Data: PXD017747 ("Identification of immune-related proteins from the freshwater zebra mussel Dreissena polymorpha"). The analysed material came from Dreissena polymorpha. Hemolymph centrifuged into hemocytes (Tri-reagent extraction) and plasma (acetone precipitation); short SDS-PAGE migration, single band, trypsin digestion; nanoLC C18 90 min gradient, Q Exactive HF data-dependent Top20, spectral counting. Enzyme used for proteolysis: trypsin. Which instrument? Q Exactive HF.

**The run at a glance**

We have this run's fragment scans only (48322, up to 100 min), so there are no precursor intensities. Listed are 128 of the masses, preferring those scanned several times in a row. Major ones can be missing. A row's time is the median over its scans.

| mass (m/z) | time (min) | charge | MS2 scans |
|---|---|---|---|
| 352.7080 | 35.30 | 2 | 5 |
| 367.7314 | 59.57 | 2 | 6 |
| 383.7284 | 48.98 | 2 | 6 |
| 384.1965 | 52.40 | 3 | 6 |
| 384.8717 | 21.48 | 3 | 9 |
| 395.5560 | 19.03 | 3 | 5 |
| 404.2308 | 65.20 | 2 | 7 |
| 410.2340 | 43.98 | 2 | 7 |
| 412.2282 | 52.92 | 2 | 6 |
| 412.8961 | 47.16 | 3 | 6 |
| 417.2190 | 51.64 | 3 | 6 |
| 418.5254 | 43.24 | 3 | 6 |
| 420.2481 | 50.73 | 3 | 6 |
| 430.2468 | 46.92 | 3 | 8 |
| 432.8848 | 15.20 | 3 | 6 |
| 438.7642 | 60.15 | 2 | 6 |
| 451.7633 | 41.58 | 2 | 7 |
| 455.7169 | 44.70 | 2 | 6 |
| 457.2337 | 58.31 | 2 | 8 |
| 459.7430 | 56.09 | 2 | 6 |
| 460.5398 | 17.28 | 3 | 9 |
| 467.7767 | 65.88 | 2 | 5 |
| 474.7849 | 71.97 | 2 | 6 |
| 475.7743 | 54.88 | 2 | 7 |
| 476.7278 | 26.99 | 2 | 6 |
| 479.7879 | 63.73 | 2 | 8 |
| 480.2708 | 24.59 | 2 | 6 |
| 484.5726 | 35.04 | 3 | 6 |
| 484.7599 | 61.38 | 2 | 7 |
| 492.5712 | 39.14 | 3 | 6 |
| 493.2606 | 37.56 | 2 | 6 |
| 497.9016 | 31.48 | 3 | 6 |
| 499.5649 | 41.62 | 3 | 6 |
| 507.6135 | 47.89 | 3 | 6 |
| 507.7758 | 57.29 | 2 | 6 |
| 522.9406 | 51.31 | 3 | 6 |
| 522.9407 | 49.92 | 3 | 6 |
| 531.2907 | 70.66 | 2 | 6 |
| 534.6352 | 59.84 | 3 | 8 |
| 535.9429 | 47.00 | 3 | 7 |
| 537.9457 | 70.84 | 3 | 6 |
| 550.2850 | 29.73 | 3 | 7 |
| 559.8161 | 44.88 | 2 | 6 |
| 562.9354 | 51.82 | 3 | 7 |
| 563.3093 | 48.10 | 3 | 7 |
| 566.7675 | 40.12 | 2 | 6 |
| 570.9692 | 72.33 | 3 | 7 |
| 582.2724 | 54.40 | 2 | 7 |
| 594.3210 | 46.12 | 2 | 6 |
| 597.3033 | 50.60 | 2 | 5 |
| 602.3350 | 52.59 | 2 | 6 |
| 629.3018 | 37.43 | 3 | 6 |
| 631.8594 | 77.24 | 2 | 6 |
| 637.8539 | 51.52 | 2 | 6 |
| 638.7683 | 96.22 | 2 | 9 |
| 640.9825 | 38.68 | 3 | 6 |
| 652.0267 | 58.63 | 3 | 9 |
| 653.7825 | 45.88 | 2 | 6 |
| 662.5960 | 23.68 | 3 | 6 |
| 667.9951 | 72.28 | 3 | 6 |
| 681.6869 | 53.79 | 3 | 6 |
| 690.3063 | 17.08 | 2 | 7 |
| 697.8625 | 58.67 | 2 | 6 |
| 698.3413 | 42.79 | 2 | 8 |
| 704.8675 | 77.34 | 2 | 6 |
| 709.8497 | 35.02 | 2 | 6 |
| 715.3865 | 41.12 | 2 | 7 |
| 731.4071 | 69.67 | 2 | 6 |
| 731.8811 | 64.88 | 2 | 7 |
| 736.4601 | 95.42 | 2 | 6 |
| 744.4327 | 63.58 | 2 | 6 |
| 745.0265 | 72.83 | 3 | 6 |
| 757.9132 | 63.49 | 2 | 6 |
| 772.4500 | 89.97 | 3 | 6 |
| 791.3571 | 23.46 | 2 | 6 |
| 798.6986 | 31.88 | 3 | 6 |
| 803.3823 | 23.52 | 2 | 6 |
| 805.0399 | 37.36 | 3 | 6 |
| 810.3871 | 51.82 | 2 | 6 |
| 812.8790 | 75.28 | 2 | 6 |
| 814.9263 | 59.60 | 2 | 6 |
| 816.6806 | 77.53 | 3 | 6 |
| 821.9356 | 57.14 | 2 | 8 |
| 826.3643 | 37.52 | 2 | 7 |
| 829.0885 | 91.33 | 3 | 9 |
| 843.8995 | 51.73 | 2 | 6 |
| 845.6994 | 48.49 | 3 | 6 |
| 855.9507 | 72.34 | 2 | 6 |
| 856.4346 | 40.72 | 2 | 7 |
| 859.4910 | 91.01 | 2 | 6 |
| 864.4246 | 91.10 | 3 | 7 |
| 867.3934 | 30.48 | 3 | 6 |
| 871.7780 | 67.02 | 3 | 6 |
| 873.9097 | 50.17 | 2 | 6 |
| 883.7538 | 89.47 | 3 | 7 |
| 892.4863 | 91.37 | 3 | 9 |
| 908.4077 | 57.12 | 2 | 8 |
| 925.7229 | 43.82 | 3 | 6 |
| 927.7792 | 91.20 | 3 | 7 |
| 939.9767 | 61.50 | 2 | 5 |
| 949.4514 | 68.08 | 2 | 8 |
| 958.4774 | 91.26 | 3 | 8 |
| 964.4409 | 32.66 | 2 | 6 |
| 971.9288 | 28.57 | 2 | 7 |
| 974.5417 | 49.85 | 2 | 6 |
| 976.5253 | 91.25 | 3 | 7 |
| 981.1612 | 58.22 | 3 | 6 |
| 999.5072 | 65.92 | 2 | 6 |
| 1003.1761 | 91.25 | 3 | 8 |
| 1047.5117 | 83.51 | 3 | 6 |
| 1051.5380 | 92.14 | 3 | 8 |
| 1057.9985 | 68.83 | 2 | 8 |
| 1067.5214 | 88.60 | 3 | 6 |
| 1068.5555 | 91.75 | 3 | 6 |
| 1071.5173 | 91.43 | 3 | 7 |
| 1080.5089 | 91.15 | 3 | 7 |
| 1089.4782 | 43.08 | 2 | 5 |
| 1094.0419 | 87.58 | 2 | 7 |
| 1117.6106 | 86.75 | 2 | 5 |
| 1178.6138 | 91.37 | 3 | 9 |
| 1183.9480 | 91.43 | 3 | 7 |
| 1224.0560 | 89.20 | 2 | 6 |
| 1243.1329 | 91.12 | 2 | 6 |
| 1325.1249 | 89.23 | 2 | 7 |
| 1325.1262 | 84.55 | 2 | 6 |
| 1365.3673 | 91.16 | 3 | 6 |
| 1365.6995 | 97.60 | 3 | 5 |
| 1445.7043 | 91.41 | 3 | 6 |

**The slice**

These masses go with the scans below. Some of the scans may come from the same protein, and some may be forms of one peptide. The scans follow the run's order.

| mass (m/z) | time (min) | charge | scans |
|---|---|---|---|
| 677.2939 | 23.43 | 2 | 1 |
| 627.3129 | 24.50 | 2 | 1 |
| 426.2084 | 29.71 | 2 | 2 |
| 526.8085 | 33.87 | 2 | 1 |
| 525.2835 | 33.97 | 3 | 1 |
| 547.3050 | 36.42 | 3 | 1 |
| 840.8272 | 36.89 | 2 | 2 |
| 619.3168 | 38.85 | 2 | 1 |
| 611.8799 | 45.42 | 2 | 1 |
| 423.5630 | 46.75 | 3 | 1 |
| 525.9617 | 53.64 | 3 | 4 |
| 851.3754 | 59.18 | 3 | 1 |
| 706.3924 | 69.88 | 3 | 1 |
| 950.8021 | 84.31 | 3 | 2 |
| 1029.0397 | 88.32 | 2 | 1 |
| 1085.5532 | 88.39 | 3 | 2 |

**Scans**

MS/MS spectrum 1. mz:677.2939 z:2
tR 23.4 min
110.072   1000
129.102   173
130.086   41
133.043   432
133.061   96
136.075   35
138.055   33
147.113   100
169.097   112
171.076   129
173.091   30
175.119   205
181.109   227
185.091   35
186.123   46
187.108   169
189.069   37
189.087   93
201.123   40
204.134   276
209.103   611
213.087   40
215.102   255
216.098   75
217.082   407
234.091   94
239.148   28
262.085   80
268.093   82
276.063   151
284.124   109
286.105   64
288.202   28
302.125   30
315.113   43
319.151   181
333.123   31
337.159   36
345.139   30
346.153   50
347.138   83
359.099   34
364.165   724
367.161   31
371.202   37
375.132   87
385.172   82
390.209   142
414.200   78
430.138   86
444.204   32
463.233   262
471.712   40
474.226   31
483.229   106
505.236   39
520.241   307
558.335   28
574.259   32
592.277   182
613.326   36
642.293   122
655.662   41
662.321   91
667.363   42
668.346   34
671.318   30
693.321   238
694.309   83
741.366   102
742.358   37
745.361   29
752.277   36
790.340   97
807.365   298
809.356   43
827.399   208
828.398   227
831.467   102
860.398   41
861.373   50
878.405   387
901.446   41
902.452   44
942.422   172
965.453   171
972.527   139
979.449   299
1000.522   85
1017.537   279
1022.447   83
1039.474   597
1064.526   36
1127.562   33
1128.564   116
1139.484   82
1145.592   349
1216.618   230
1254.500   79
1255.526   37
Annotated peaks:
* 147.113 = y1
* 204.134 = y2
* 364.165 = y3
* 463.233 = y4
* 592.277 = y5
* 693.321 = y6
* 807.365 = y7
* 878.405 = y8
* 979.449 = y9
* 1139.484 = y10
* 1254.500 = y11
* 215.102 = b2
* 375.132 = b3
* 129.102 = y1-H2O
* 130.086 = y1-NH3
* 186.123 = y2-H2O
* 346.153 = y3-H2O
* 574.259 = y5-H2O
* 790.340 = y7-NH3
* 860.398 = y8-H2O
* 861.373 = y8-NH3
* 187.108 = a2
* 347.138 = a3
* 315.113 = C(cam)TA-H2O internal
* 333.123 = C(cam)TA internal
* 345.139 = NTE internal
* 133.043 = C(cam) immonium
Proposed sequence: VDC(cam)TANTEVC(cam)GK
Est. probability: 0.99

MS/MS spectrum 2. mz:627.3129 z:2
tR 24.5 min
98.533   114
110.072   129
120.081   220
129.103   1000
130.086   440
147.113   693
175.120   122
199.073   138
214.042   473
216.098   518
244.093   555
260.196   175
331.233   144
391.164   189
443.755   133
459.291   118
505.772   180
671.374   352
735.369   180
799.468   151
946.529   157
Annotated peaks:
* 147.113 = y1
* 260.196 = y2
* 331.233 = y3
* 459.291 = y4
* 735.369 = y6
* 505.772 = y8^2
* 244.093 = b2
* 391.164 = b3
* 129.103 = y1-H2O
* 130.086 = y1-NH3
* 671.374 = y6-CH4SO
* 799.468 = y7-CH4SO
* 946.529 = y8-CH4SO
* 216.098 = a2
* 120.081 = F immonium
Proposed sequence: NEFKM(ox)EQALK
Est. probability: 0.99

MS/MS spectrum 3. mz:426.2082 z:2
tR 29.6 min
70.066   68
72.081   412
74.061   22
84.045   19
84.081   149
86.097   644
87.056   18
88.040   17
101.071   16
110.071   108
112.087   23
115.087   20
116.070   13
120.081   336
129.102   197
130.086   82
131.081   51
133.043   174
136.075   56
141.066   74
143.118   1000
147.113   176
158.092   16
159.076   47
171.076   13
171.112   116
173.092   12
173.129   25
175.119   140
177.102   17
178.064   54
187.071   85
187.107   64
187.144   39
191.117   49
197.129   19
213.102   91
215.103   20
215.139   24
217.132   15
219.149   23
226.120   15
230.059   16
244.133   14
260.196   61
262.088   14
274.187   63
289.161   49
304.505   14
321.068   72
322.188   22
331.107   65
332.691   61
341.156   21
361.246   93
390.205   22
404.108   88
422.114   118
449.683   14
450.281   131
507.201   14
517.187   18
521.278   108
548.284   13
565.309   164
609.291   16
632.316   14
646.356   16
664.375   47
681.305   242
Annotated peaks:
* 147.113 = y1
* 260.196 = y2
* 361.246 = y3
* 521.278 = y4
* 681.305 = y5
* 341.156 = y5^2
* 171.112 = b2
* 129.102 = y1-H2O
* 130.086 = y1-NH3
* 143.118 = a2
* 187.144 = TL-CO internal
* 197.129 = TL-H2O internal
* 215.139 = TL internal
* 321.068 = C(cam)C(cam) internal
* 404.108 = C(cam)C(cam)T-H2O internal
* 422.114 = C(cam)C(cam)T internal
* 74.061 = T immonium
* 84.081 = K-NH3 immonium
* 86.097 = L/I immonium
* 133.043 = C(cam) immonium
Proposed sequence: GLC(cam)C(cam)TLK
Est. probability: 0.80

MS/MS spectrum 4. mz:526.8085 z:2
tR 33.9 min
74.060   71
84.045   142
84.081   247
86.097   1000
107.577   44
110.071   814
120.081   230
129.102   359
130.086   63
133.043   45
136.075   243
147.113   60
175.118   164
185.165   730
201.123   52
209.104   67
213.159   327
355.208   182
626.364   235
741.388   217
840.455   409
Annotated peaks:
* 147.113 = y1
* 355.208 = y3
* 626.364 = y6
* 741.388 = y7
* 840.455 = y8
* 213.159 = b2
* 129.102 = y1-H2O
* 130.086 = y1-NH3
* 201.123 = y2-NH3
* 185.165 = a2
* 209.104 = HA internal
* 74.060 = T immonium
* 84.081 = K-NH3 immonium
* 86.097 = L/I immonium
* 110.071 = H immonium
Proposed sequence: LVVDTGIHAK
Est. probability: 0.99

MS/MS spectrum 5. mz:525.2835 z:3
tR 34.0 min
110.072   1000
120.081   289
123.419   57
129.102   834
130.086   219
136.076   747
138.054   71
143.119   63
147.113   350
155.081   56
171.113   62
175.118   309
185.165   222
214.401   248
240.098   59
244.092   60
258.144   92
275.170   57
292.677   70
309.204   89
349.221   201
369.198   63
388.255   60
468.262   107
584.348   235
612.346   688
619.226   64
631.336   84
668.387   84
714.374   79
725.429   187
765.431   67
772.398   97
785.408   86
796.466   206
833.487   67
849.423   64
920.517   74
Annotated peaks:
* 147.113 = y1
* 275.170 = y2
* 388.255 = y3
* 631.336 = y5
* 849.423 = y7
* 612.346 = b5
* 725.429 = b6
* 796.466 = b7
* 714.374 = b12^2
* 129.102 = y1-H2O
* 130.086 = y1-NH3
* 258.144 = y2-NH3
* 185.165 = a2
* 584.348 = a5
Proposed sequence: VIRNELAM(ox)ENLQK
Est. probability: 0.99

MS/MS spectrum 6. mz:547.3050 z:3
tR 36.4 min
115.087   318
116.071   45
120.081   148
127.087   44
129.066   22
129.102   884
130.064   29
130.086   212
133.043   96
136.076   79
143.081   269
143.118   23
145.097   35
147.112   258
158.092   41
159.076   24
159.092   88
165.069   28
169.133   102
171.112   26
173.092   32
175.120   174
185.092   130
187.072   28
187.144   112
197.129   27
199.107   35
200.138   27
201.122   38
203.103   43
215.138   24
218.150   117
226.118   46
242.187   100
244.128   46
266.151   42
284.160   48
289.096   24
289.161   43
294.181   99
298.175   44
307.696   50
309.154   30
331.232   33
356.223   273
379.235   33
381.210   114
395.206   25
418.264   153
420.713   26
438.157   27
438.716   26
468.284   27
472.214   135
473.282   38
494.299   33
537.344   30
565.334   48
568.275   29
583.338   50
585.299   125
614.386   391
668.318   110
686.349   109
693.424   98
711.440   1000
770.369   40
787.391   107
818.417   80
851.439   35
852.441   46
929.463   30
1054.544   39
Annotated peaks:
* 147.112 = y1
* 218.150 = y2
* 331.232 = y3
* 418.264 = y4
* 614.386 = y6
* 307.696 = y6^2
* 711.440 = y7
* 356.223 = y7^2
* 1054.544 = y10
* 143.081 = b2
* 244.128 = b3
* 929.463 = b9
* 129.102 = y1-H2O
* 130.086 = y1-NH3
* 200.138 = y2-H2O
* 201.122 = y2-NH3
* 693.424 = y7-H2O
* 226.118 = b3-H2O
* 115.087 = a2
* 145.097 = AT-CO internal
* 169.133 = PV-CO internal
* 173.092 = AT internal
* 185.092 = TT-H2O internal
* 187.144 = TL-CO internal
* 197.129 = PV internal
* 203.103 = TT internal
* 215.138 = TL internal
* 242.187 = LK internal
* 266.151 = PVS-H2O internal
* 284.160 = PVS internal
* 294.181 = PPV internal
* 381.210 = PPVS internal
* 472.214 = KNND internal
* 494.299 = PPVSL internal
* 565.334 = PPVSLA internal
Proposed sequence: AATTLKNNDPPVSLAK
Est. probability: 0.99

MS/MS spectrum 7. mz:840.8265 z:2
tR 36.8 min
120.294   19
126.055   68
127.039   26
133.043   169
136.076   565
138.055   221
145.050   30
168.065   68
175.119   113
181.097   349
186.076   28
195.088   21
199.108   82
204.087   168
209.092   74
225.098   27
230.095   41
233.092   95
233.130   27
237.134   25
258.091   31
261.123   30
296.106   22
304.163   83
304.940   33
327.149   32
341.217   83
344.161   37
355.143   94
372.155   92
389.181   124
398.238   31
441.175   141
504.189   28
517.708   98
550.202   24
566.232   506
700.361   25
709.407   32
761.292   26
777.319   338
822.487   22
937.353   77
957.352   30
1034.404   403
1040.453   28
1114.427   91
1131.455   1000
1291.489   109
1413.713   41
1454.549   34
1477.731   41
Annotated peaks:
* 175.119 = y1
* 304.163 = y2
* 777.319 = y6
* 937.353 = y7
* 1034.404 = y8
* 517.708 = y8^2
* 1131.455 = y9
* 566.232 = y9^2
* 1291.489 = y10
* 1454.549 = y11
* 550.202 = b4
* 1114.427 = y9-NH3
* 209.092 = b2-H2O
* 372.155 = b3-H2O
* 199.108 = a2
* 230.095 = C(cam)P-CO internal
* 233.130 = PY-CO internal
* 258.091 = C(cam)P internal
* 261.123 = PY internal
* 355.143 = C(cam)PP internal
* 133.043 = C(cam) immonium
* 136.076 = Y immonium
Proposed sequence: EPYC(cam)PPC(cam)PSC(cam)EER
Est. probability: 0.99

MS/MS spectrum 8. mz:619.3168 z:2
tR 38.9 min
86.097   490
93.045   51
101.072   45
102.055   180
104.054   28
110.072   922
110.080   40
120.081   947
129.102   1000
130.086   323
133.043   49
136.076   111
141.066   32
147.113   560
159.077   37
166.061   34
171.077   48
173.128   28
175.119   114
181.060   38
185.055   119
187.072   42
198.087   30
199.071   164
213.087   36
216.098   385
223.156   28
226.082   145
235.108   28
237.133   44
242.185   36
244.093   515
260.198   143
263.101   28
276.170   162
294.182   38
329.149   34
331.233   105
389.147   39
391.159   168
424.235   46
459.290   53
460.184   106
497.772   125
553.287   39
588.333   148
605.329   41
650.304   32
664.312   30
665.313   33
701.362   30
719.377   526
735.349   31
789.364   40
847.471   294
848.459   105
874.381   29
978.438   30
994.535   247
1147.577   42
Compared with scan 2, this peptide measures about 15.99 Da lighter. Shared peaks include that scan's b2, b3, y1, y2, y3 and y4. Moved by the same mass, divided by the ion's charge: that scan's y6 to 719.377, y8^2 to 497.772.
Annotated peaks:
* 147.113 = y1
* 260.198 = y2
* 331.233 = y3
* 459.290 = y4
* 588.333 = y5
* 719.377 = y6
* 847.471 = y7
* 424.235 = y7^2
* 994.535 = y8
* 497.772 = y8^2
* 244.093 = b2
* 391.159 = b3
* 650.304 = b5
* 978.438 = b8
* 129.102 = y1-H2O
* 130.086 = y1-NH3
* 242.185 = y2-H2O
* 701.362 = y6-H2O
* 553.287 = y9-H2O^2
* 226.082 = b2-H2O
* 216.098 = a2
* 276.170 = FK internal
* 389.147 = MEQ internal
* 460.184 = MEQA internal
* 86.097 = L/I immonium
* 101.072 = Q immonium
* 102.055 = E immonium
* 104.054 = M immonium
* 120.081 = F immonium
Proposed sequence: NEFKMEQALK
Est. probability: 0.99

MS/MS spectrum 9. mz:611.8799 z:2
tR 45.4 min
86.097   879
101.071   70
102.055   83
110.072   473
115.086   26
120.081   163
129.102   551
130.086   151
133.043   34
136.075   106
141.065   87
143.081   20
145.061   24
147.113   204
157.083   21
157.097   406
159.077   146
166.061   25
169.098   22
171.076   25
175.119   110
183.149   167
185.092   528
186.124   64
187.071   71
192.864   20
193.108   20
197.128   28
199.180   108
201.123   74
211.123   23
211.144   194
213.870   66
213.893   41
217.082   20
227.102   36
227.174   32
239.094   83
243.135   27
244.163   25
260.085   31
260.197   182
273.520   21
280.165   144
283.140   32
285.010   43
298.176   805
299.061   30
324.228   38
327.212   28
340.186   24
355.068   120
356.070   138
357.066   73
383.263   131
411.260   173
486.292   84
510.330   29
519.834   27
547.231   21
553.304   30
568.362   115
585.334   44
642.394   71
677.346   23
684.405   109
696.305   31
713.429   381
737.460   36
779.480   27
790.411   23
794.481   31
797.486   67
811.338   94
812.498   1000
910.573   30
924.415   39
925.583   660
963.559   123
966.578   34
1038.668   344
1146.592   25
Annotated peaks:
* 147.113 = y1
* 260.197 = y2
* 486.292 = y4
* 642.394 = y5
* 713.429 = y6
* 812.498 = y7
* 925.583 = y8
* 1038.668 = y9
* 519.834 = y9^2
* 568.362 = y10^2
* 185.092 = b2
* 298.176 = b3
* 411.260 = b4
* 510.330 = b5
* 737.460 = b7
* 963.559 = b9
* 129.102 = y1-H2O
* 130.086 = y1-NH3
* 794.481 = y7-H2O
* 280.165 = b3-H2O
* 157.097 = a2
* 383.263 = a4
* 183.149 = PL-CO internal
* 199.180 = LI-CO internal
* 211.144 = PL internal
* 227.102 = PE internal
* 227.174 = LI internal
* 243.135 = EL internal
* 324.228 = PLI internal
* 327.212 = VAR internal
* 340.186 = PEL internal
* 86.097 = L/I immonium
* 102.055 = E immonium
Proposed sequence: SPLIVARPELK
Est. probability: 0.99

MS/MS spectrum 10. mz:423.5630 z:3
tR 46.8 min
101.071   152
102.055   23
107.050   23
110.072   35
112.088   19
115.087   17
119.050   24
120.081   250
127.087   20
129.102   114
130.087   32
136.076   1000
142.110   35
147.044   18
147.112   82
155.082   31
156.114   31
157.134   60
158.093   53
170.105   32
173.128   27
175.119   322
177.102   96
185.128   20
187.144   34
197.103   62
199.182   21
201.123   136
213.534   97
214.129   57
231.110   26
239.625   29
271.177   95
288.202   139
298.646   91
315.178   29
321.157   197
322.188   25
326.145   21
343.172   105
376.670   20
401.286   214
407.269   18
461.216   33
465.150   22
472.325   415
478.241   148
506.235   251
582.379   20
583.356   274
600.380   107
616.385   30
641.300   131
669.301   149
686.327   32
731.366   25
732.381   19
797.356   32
Annotated peaks:
* 175.119 = y1
* 288.202 = y2
* 401.286 = y3
* 472.325 = y4
* 600.380 = y5
* 214.129 = b2
* 343.172 = b3
* 506.235 = b4
* 669.301 = b5
* 797.356 = b6
* 158.093 = y1-NH3
* 271.177 = y2-NH3
* 583.356 = y5-NH3
* 197.103 = b2-NH3
* 326.145 = b3-NH3
* 315.178 = a3
* 478.241 = a4
* 641.300 = a5
* 157.134 = AL-CO internal
* 185.128 = AL internal
* 101.071 = Q immonium
* 102.055 = E immonium
* 112.088 = R-NH3 immonium
* 136.076 = Y immonium
Proposed sequence: GREYYQALLR
Est. probability: 0.99

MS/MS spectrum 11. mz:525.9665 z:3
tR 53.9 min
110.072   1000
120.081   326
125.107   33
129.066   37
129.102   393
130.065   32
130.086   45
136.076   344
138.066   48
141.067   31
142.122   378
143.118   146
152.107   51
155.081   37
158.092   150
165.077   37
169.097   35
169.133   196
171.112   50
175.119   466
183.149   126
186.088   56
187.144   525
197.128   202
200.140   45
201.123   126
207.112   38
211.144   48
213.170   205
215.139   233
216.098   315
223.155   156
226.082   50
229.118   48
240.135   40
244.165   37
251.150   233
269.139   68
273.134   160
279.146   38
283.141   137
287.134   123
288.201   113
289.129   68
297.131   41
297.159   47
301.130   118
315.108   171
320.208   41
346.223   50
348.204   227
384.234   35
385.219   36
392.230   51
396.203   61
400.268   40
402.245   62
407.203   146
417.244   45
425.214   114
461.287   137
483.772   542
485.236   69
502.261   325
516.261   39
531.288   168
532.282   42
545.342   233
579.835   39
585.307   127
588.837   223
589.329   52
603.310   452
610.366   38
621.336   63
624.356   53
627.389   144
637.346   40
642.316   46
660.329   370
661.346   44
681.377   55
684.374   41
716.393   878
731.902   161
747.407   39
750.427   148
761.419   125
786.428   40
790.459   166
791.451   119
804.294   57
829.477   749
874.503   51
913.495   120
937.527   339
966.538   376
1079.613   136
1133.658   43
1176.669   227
Annotated peaks:
* 175.119 = y1
* 502.261 = y4
* 603.310 = y5
* 716.393 = y6
* 829.477 = y7
* 966.538 = y8
* 483.772 = y8^2
* 1079.613 = y9
* 1176.669 = y10
* 588.837 = y10^2
* 624.356 = y11^2
* 681.377 = y12^2
* 731.902 = y13^2
* 215.139 = b2
* 747.407 = b7
* 158.092 = y1-NH3
* 287.134 = y2-NH3
* 485.236 = y4-NH3
* 585.307 = y5-H2O
* 579.835 = y10-H2O^2
* 197.128 = b2-H2O
* 187.144 = a2
* 169.097 = AP internal
* 183.149 = PL-CO internal
* 186.088 = NA internal
* 211.144 = PL internal
* 216.098 = TN internal
* 223.155 = LH-CO internal
* 251.150 = LH internal
* 283.141 = NAP internal
* 348.204 = PLH internal
* 461.287 = PLHL internal
* 110.072 = H immonium
Proposed sequence: ITNAPLHLITPTER
Est. probability: 0.99

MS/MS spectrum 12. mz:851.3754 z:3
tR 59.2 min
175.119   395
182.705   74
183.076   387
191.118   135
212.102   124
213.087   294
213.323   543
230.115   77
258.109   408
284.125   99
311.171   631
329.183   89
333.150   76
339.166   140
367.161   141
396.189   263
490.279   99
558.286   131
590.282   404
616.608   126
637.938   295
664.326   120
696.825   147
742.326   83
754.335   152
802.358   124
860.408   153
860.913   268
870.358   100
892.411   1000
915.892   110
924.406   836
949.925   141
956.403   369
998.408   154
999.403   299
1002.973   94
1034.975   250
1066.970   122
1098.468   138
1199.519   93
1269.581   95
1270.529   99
Annotated peaks: -
Proposed sequence: unknown

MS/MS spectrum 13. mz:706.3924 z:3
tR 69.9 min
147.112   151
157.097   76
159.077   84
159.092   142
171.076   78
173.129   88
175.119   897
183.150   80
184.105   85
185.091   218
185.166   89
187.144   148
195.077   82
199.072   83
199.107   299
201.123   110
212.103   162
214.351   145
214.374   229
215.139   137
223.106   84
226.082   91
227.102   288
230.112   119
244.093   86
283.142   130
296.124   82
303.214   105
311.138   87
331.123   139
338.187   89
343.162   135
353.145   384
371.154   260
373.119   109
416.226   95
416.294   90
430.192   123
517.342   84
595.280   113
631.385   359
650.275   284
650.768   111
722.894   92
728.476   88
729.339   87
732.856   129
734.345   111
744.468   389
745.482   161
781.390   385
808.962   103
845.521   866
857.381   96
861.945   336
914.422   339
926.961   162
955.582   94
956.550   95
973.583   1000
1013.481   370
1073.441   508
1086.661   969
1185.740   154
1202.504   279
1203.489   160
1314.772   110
Annotated peaks:
* 175.119 = y1
* 303.214 = y2
* 416.294 = y3
* 517.342 = y4
* 631.385 = y5
* 744.468 = y6
* 845.521 = y7
* 973.583 = y8
* 1086.661 = y9
* 1185.740 = y10
* 1314.772 = y11
* 808.962 = y14^2
* 230.112 = b2
* 955.582 = y8-H2O
* 956.550 = y8-NH3
* 212.103 = b2-H2O
* 371.154 = b4-NH3
* 914.422 = b9-H2O
* 1013.481 = b10-H2O
* 159.077 = TG internal
* 187.144 = TL-CO internal
* 215.139 = TL internal
* 226.082 = NE-H2O internal
* 244.093 = NE internal
* 331.123 = SNE internal
* 343.162 = NEV internal
* 430.192 = SNEV internal
Proposed sequence: QTGTLTSNEVIQTLNTIKR
Est. probability: 0.99

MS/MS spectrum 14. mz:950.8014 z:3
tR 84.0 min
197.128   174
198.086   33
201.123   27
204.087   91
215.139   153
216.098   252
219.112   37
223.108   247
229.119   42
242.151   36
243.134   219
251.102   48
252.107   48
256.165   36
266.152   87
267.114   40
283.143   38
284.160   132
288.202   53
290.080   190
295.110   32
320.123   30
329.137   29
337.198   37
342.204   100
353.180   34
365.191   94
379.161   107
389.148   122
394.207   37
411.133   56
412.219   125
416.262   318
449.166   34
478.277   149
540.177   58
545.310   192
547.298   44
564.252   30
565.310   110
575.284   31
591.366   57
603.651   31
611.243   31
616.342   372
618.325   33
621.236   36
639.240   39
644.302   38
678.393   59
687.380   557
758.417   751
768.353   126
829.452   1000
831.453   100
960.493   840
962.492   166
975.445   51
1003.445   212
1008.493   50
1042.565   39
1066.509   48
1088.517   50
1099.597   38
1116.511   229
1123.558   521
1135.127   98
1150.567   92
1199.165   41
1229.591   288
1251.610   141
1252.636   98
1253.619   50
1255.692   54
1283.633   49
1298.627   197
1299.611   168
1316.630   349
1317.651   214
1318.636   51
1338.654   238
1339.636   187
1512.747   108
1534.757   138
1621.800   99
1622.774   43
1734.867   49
Annotated peaks:
* 288.202 = y2
* 416.262 = y4
* 545.310 = y5
* 616.342 = y6
* 687.380 = y7
* 758.417 = y8
* 829.452 = y9
* 960.493 = y10
* 1123.558 = y11
* 1251.610 = y12
* 1338.654 = y13
* 1534.757 = y15
* 1621.800 = y16
* 1734.867 = y17
* 251.102 = b2
* 411.133 = b3
* 540.177 = b4
* 639.240 = b5
* 1003.445 = b9
* 1116.511 = b10
* 1229.591 = b11
* 1316.630 = b12
* 1512.747 = b14
* 621.236 = b5-H2O
* 1298.627 = b12-H2O
* 223.108 = a2
* 1088.517 = a10
* 197.128 = PV internal
* 198.086 = SQ-H2O internal
* 201.123 = LS internal
* 216.098 = SQ internal
* 229.119 = EV internal
* 242.151 = GAL internal
* 252.107 = GGH internal
* 266.152 = SPV-H2O internal
* 267.114 = YM-CO internal
* 284.160 = SPV internal
* 290.080 = C(cam)E internal
* 295.110 = YM internal
* 342.204 = EVL internal
* 365.191 = LGGH internal
* 379.161 = SQY internal
* 389.148 = C(cam)EV internal
* 412.219 = PVSQ internal
* 575.284 = PVSQY internal
Proposed sequence: SYC(cam)EVLGGHLLSPVSQYMAAAAEGALR
Est. probability: 0.75

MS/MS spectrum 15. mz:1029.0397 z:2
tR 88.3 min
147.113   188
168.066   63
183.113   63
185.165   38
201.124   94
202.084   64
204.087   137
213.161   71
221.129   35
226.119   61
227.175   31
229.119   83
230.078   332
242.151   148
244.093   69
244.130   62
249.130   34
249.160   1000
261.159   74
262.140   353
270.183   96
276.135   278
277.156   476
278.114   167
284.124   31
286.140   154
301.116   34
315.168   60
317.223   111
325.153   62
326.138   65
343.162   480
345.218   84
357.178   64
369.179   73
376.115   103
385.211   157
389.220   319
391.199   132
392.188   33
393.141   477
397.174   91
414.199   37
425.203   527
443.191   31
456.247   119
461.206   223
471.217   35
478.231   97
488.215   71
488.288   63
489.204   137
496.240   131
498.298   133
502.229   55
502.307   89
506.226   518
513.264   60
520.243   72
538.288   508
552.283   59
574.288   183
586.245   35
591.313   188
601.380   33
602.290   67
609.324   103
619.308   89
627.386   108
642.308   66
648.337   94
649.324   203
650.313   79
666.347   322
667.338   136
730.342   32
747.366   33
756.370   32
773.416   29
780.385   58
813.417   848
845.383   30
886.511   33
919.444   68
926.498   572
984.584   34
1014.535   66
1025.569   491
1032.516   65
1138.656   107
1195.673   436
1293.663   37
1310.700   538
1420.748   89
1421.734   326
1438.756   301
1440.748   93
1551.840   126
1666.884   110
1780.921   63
Annotated peaks:
* 147.113 = y1
* 262.140 = y2
* 425.203 = y3
* 538.288 = y4
* 666.347 = y5
* 813.417 = y6
* 926.498 = y7
* 1025.569 = y8
* 1138.656 = y9
* 1195.673 = y10
* 1310.700 = y11
* 1438.756 = y12
* 1551.840 = y13
* 1666.884 = y14
* 1780.921 = y15
* 277.156 = b2
* 391.199 = b3
* 506.226 = b4
* 619.308 = b5
* 747.366 = b6
* 244.130 = y2-H2O
* 648.337 = y5-H2O
* 649.324 = y5-NH3
* 1293.663 = y11-NH3
* 1420.748 = y12-H2O
* 1421.734 = y12-NH3
* 488.215 = b4-H2O
* 489.204 = b4-NH3
* 602.290 = b5-NH3
* 730.342 = b6-NH3
* 249.160 = a2
* 478.231 = a4
* 591.313 = a5
* 185.165 = LV-CO internal
* 201.124 = DL-CO internal
* 202.084 = ND-CO internal
* 213.161 = LV internal
* 229.119 = DL internal
* 230.078 = ND internal
* 242.151 = LQ internal
* 244.093 = QD internal
* 261.159 = IF internal
* 270.183 = GLV internal
* 276.135 = FQ internal
* 278.114 = YN internal
* 286.140 = DGL internal
* 301.116 = QDG internal
* 343.162 = NDL internal
* 357.178 = DLQ internal
* 385.211 = DGLV internal
* 389.220 = IFQ internal
* 393.141 = YND internal
* 414.199 = LQDG internal
* 471.217 = NDLQ internal
* 488.288 = VIFQ internal
* 502.307 = IFQL internal
* 520.243 = QLYD internal
* 552.283 = FQLY internal
Proposed sequence: LYNDLQDGLVIFQLYDK
Est. probability: 0.90

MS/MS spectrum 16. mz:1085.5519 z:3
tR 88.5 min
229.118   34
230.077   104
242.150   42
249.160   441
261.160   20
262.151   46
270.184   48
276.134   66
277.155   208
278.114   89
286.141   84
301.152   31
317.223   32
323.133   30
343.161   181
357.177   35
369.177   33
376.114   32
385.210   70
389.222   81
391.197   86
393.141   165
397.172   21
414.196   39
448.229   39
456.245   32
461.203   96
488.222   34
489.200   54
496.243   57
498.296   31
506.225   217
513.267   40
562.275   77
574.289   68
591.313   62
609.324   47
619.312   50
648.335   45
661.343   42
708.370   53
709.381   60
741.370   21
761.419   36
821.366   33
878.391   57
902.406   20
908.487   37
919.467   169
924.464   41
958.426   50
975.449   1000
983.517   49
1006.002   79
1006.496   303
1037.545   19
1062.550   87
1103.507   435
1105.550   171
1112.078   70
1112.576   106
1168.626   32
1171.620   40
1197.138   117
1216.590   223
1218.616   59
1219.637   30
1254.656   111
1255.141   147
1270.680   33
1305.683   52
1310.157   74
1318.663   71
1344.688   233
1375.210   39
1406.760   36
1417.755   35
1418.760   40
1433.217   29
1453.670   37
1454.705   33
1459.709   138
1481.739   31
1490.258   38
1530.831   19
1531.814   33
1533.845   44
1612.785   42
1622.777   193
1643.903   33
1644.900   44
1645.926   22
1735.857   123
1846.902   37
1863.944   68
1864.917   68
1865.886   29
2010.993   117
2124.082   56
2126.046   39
Compared with scan 15, this peptide measures about 1197.57 Da heavier. Shared peaks include scan 15's b2, b3, b4 and b5. Shifted by that mass: scan 15's y1 to 1344.688 (y11 here), y2 to 1459.709 (y12 here), y3 to 1622.777 (y13 here), y4 to 1735.857 (y14 here), y5 to 1863.944 (y15 here).
Annotated peaks:
* 262.151 = y2
* 448.229 = y3
* 562.275 = y4
* 661.343 = y5
* 821.366 = y6
* 878.391 = y7
* 975.449 = y8
* 488.222 = y8^2
* 1103.507 = y9
* 1216.590 = y10
* 1344.688 = y11
* 1459.709 = y12
* 1622.777 = y13
* 1735.857 = y14
* 1863.944 = y15
* 2010.993 = y16
* 1006.002 = y16^2
* 2124.082 = y17
* 1062.550 = y17^2
* 1112.078 = y18^2
* 1168.626 = y19^2
* 1197.138 = y20^2
* 1254.656 = y21^2
* 1318.663 = y22^2
* 1375.210 = y23^2
* 277.155 = b2
* 391.197 = b3
* 506.225 = b4
* 619.312 = b5
* 958.426 = y8-NH3
* 1846.902 = y15-NH3
* 1310.157 = y22-NH3^2
* 489.200 = b4-NH3
* 902.406 = b8-NH3
* 249.160 = a2
* 591.313 = a5
* 229.118 = DL internal
* 230.077 = ND internal
* 242.150 = LQ internal
* 261.160 = IF internal
* 270.184 = GLV internal
* 276.134 = FQ internal
* 278.114 = YN internal
* 286.141 = DGL internal
* 343.161 = NDL internal
* 357.177 = DLQ internal
* 385.210 = DGLV internal
* 389.222 = IFQ internal
* 393.141 = YND internal
* 1112.576 = y18^2 iso1
Proposed sequence: LYNDLQDGLVIFQLYDKIQPGC(cam)VNWSR
Est. probability: 0.99

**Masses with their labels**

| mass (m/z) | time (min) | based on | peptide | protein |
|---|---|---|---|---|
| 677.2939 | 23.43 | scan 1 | VDC(cam)TANTEVC(cam)GK | Protein disulfide-isomerase (A0A9D4QRL5) |
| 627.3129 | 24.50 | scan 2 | NEFKM(ox)EQALK | Uncharacterized protein (A0A9D4LA09) |
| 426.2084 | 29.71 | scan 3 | GLC(cam)C(cam)TLK (uncertain) | Uncharacterized protein (A0A9D4K0X2), if the peptide is right |
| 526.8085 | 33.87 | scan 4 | LVVDTGIHAK | Uncharacterized protein (A0A9D4ERV6) |
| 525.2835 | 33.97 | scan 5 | VIRNELAM(ox)ENLQK | Uncharacterized protein (A0A9D4G6M0) |
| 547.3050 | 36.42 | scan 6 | AATTLKNNDPPVSLAK | Protein disulfide-isomerase (A0A9D4QRL5) |
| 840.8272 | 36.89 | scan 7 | EPYC(cam)PPC(cam)PSC(cam)EER | Uncharacterized protein (A0A9D4G6M0) |
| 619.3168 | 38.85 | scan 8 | NEFKMEQALK | Uncharacterized protein (A0A9D4LA09) |
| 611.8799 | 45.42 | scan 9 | SPLIVARPELK | Uncharacterized protein (A0A9D4K0X2) |
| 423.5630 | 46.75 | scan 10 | GREYYQALLR | Uncharacterized protein (A0A9D4ERV6) |
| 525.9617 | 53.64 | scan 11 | ITNAPLHLITPTER | Uncharacterized protein (A0A9D4K0X2) |
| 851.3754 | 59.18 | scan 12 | unlabelled | - |
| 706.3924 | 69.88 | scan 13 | QTGTLTSNEVIQTLNTIKR | Uncharacterized protein (A0A9D4QWG8) |
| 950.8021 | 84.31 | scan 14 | SYC(cam)EVLGGHLLSPVSQYMAAAAEGALR (uncertain) | - |
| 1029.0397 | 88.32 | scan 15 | LYNDLQDGLVIFQLYDK | Calponin-homology (CH) domain-containing protein (A0A9D4RUM4) |
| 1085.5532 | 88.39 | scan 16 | LYNDLQDGLVIFQLYDKIQPGC(cam)VNWSR | Calponin-homology (CH) domain-containing protein (A0A9D4RUM4) |

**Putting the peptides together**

- Scans 1 and 6: 2 peptides of Protein disulfide-isomerase (DPMN_114495, A0A9D4QRL5). These scans cover residues 59-86 of its 488 residues.
- Scans 4 and 10: 2 peptides of Uncharacterized protein (DPMN_162629, A0A9D4ERV6). These scans cover residues 146-155 and 372-381 of its 528 residues.
- Scans 5 and 7: 2 peptides of Uncharacterized protein (DPMN_138165, A0A9D4G6M0). These scans cover residues 22-34 and 39-51 of its 97 residues.
- Scans 9 and 11: 2 peptides of Uncharacterized protein (DPMN_103554, A0A9D4K0X2). These scans cover residues 125-138 and 173-183 of its 595 residues. Scan 3 may belong here too.
- Scans 15 and 16: 2 peptides of Calponin-homology (CH) domain-containing protein (DPMN_006175, A0A9D4RUM4). These scans cover residues 13-39 of its 58 residues.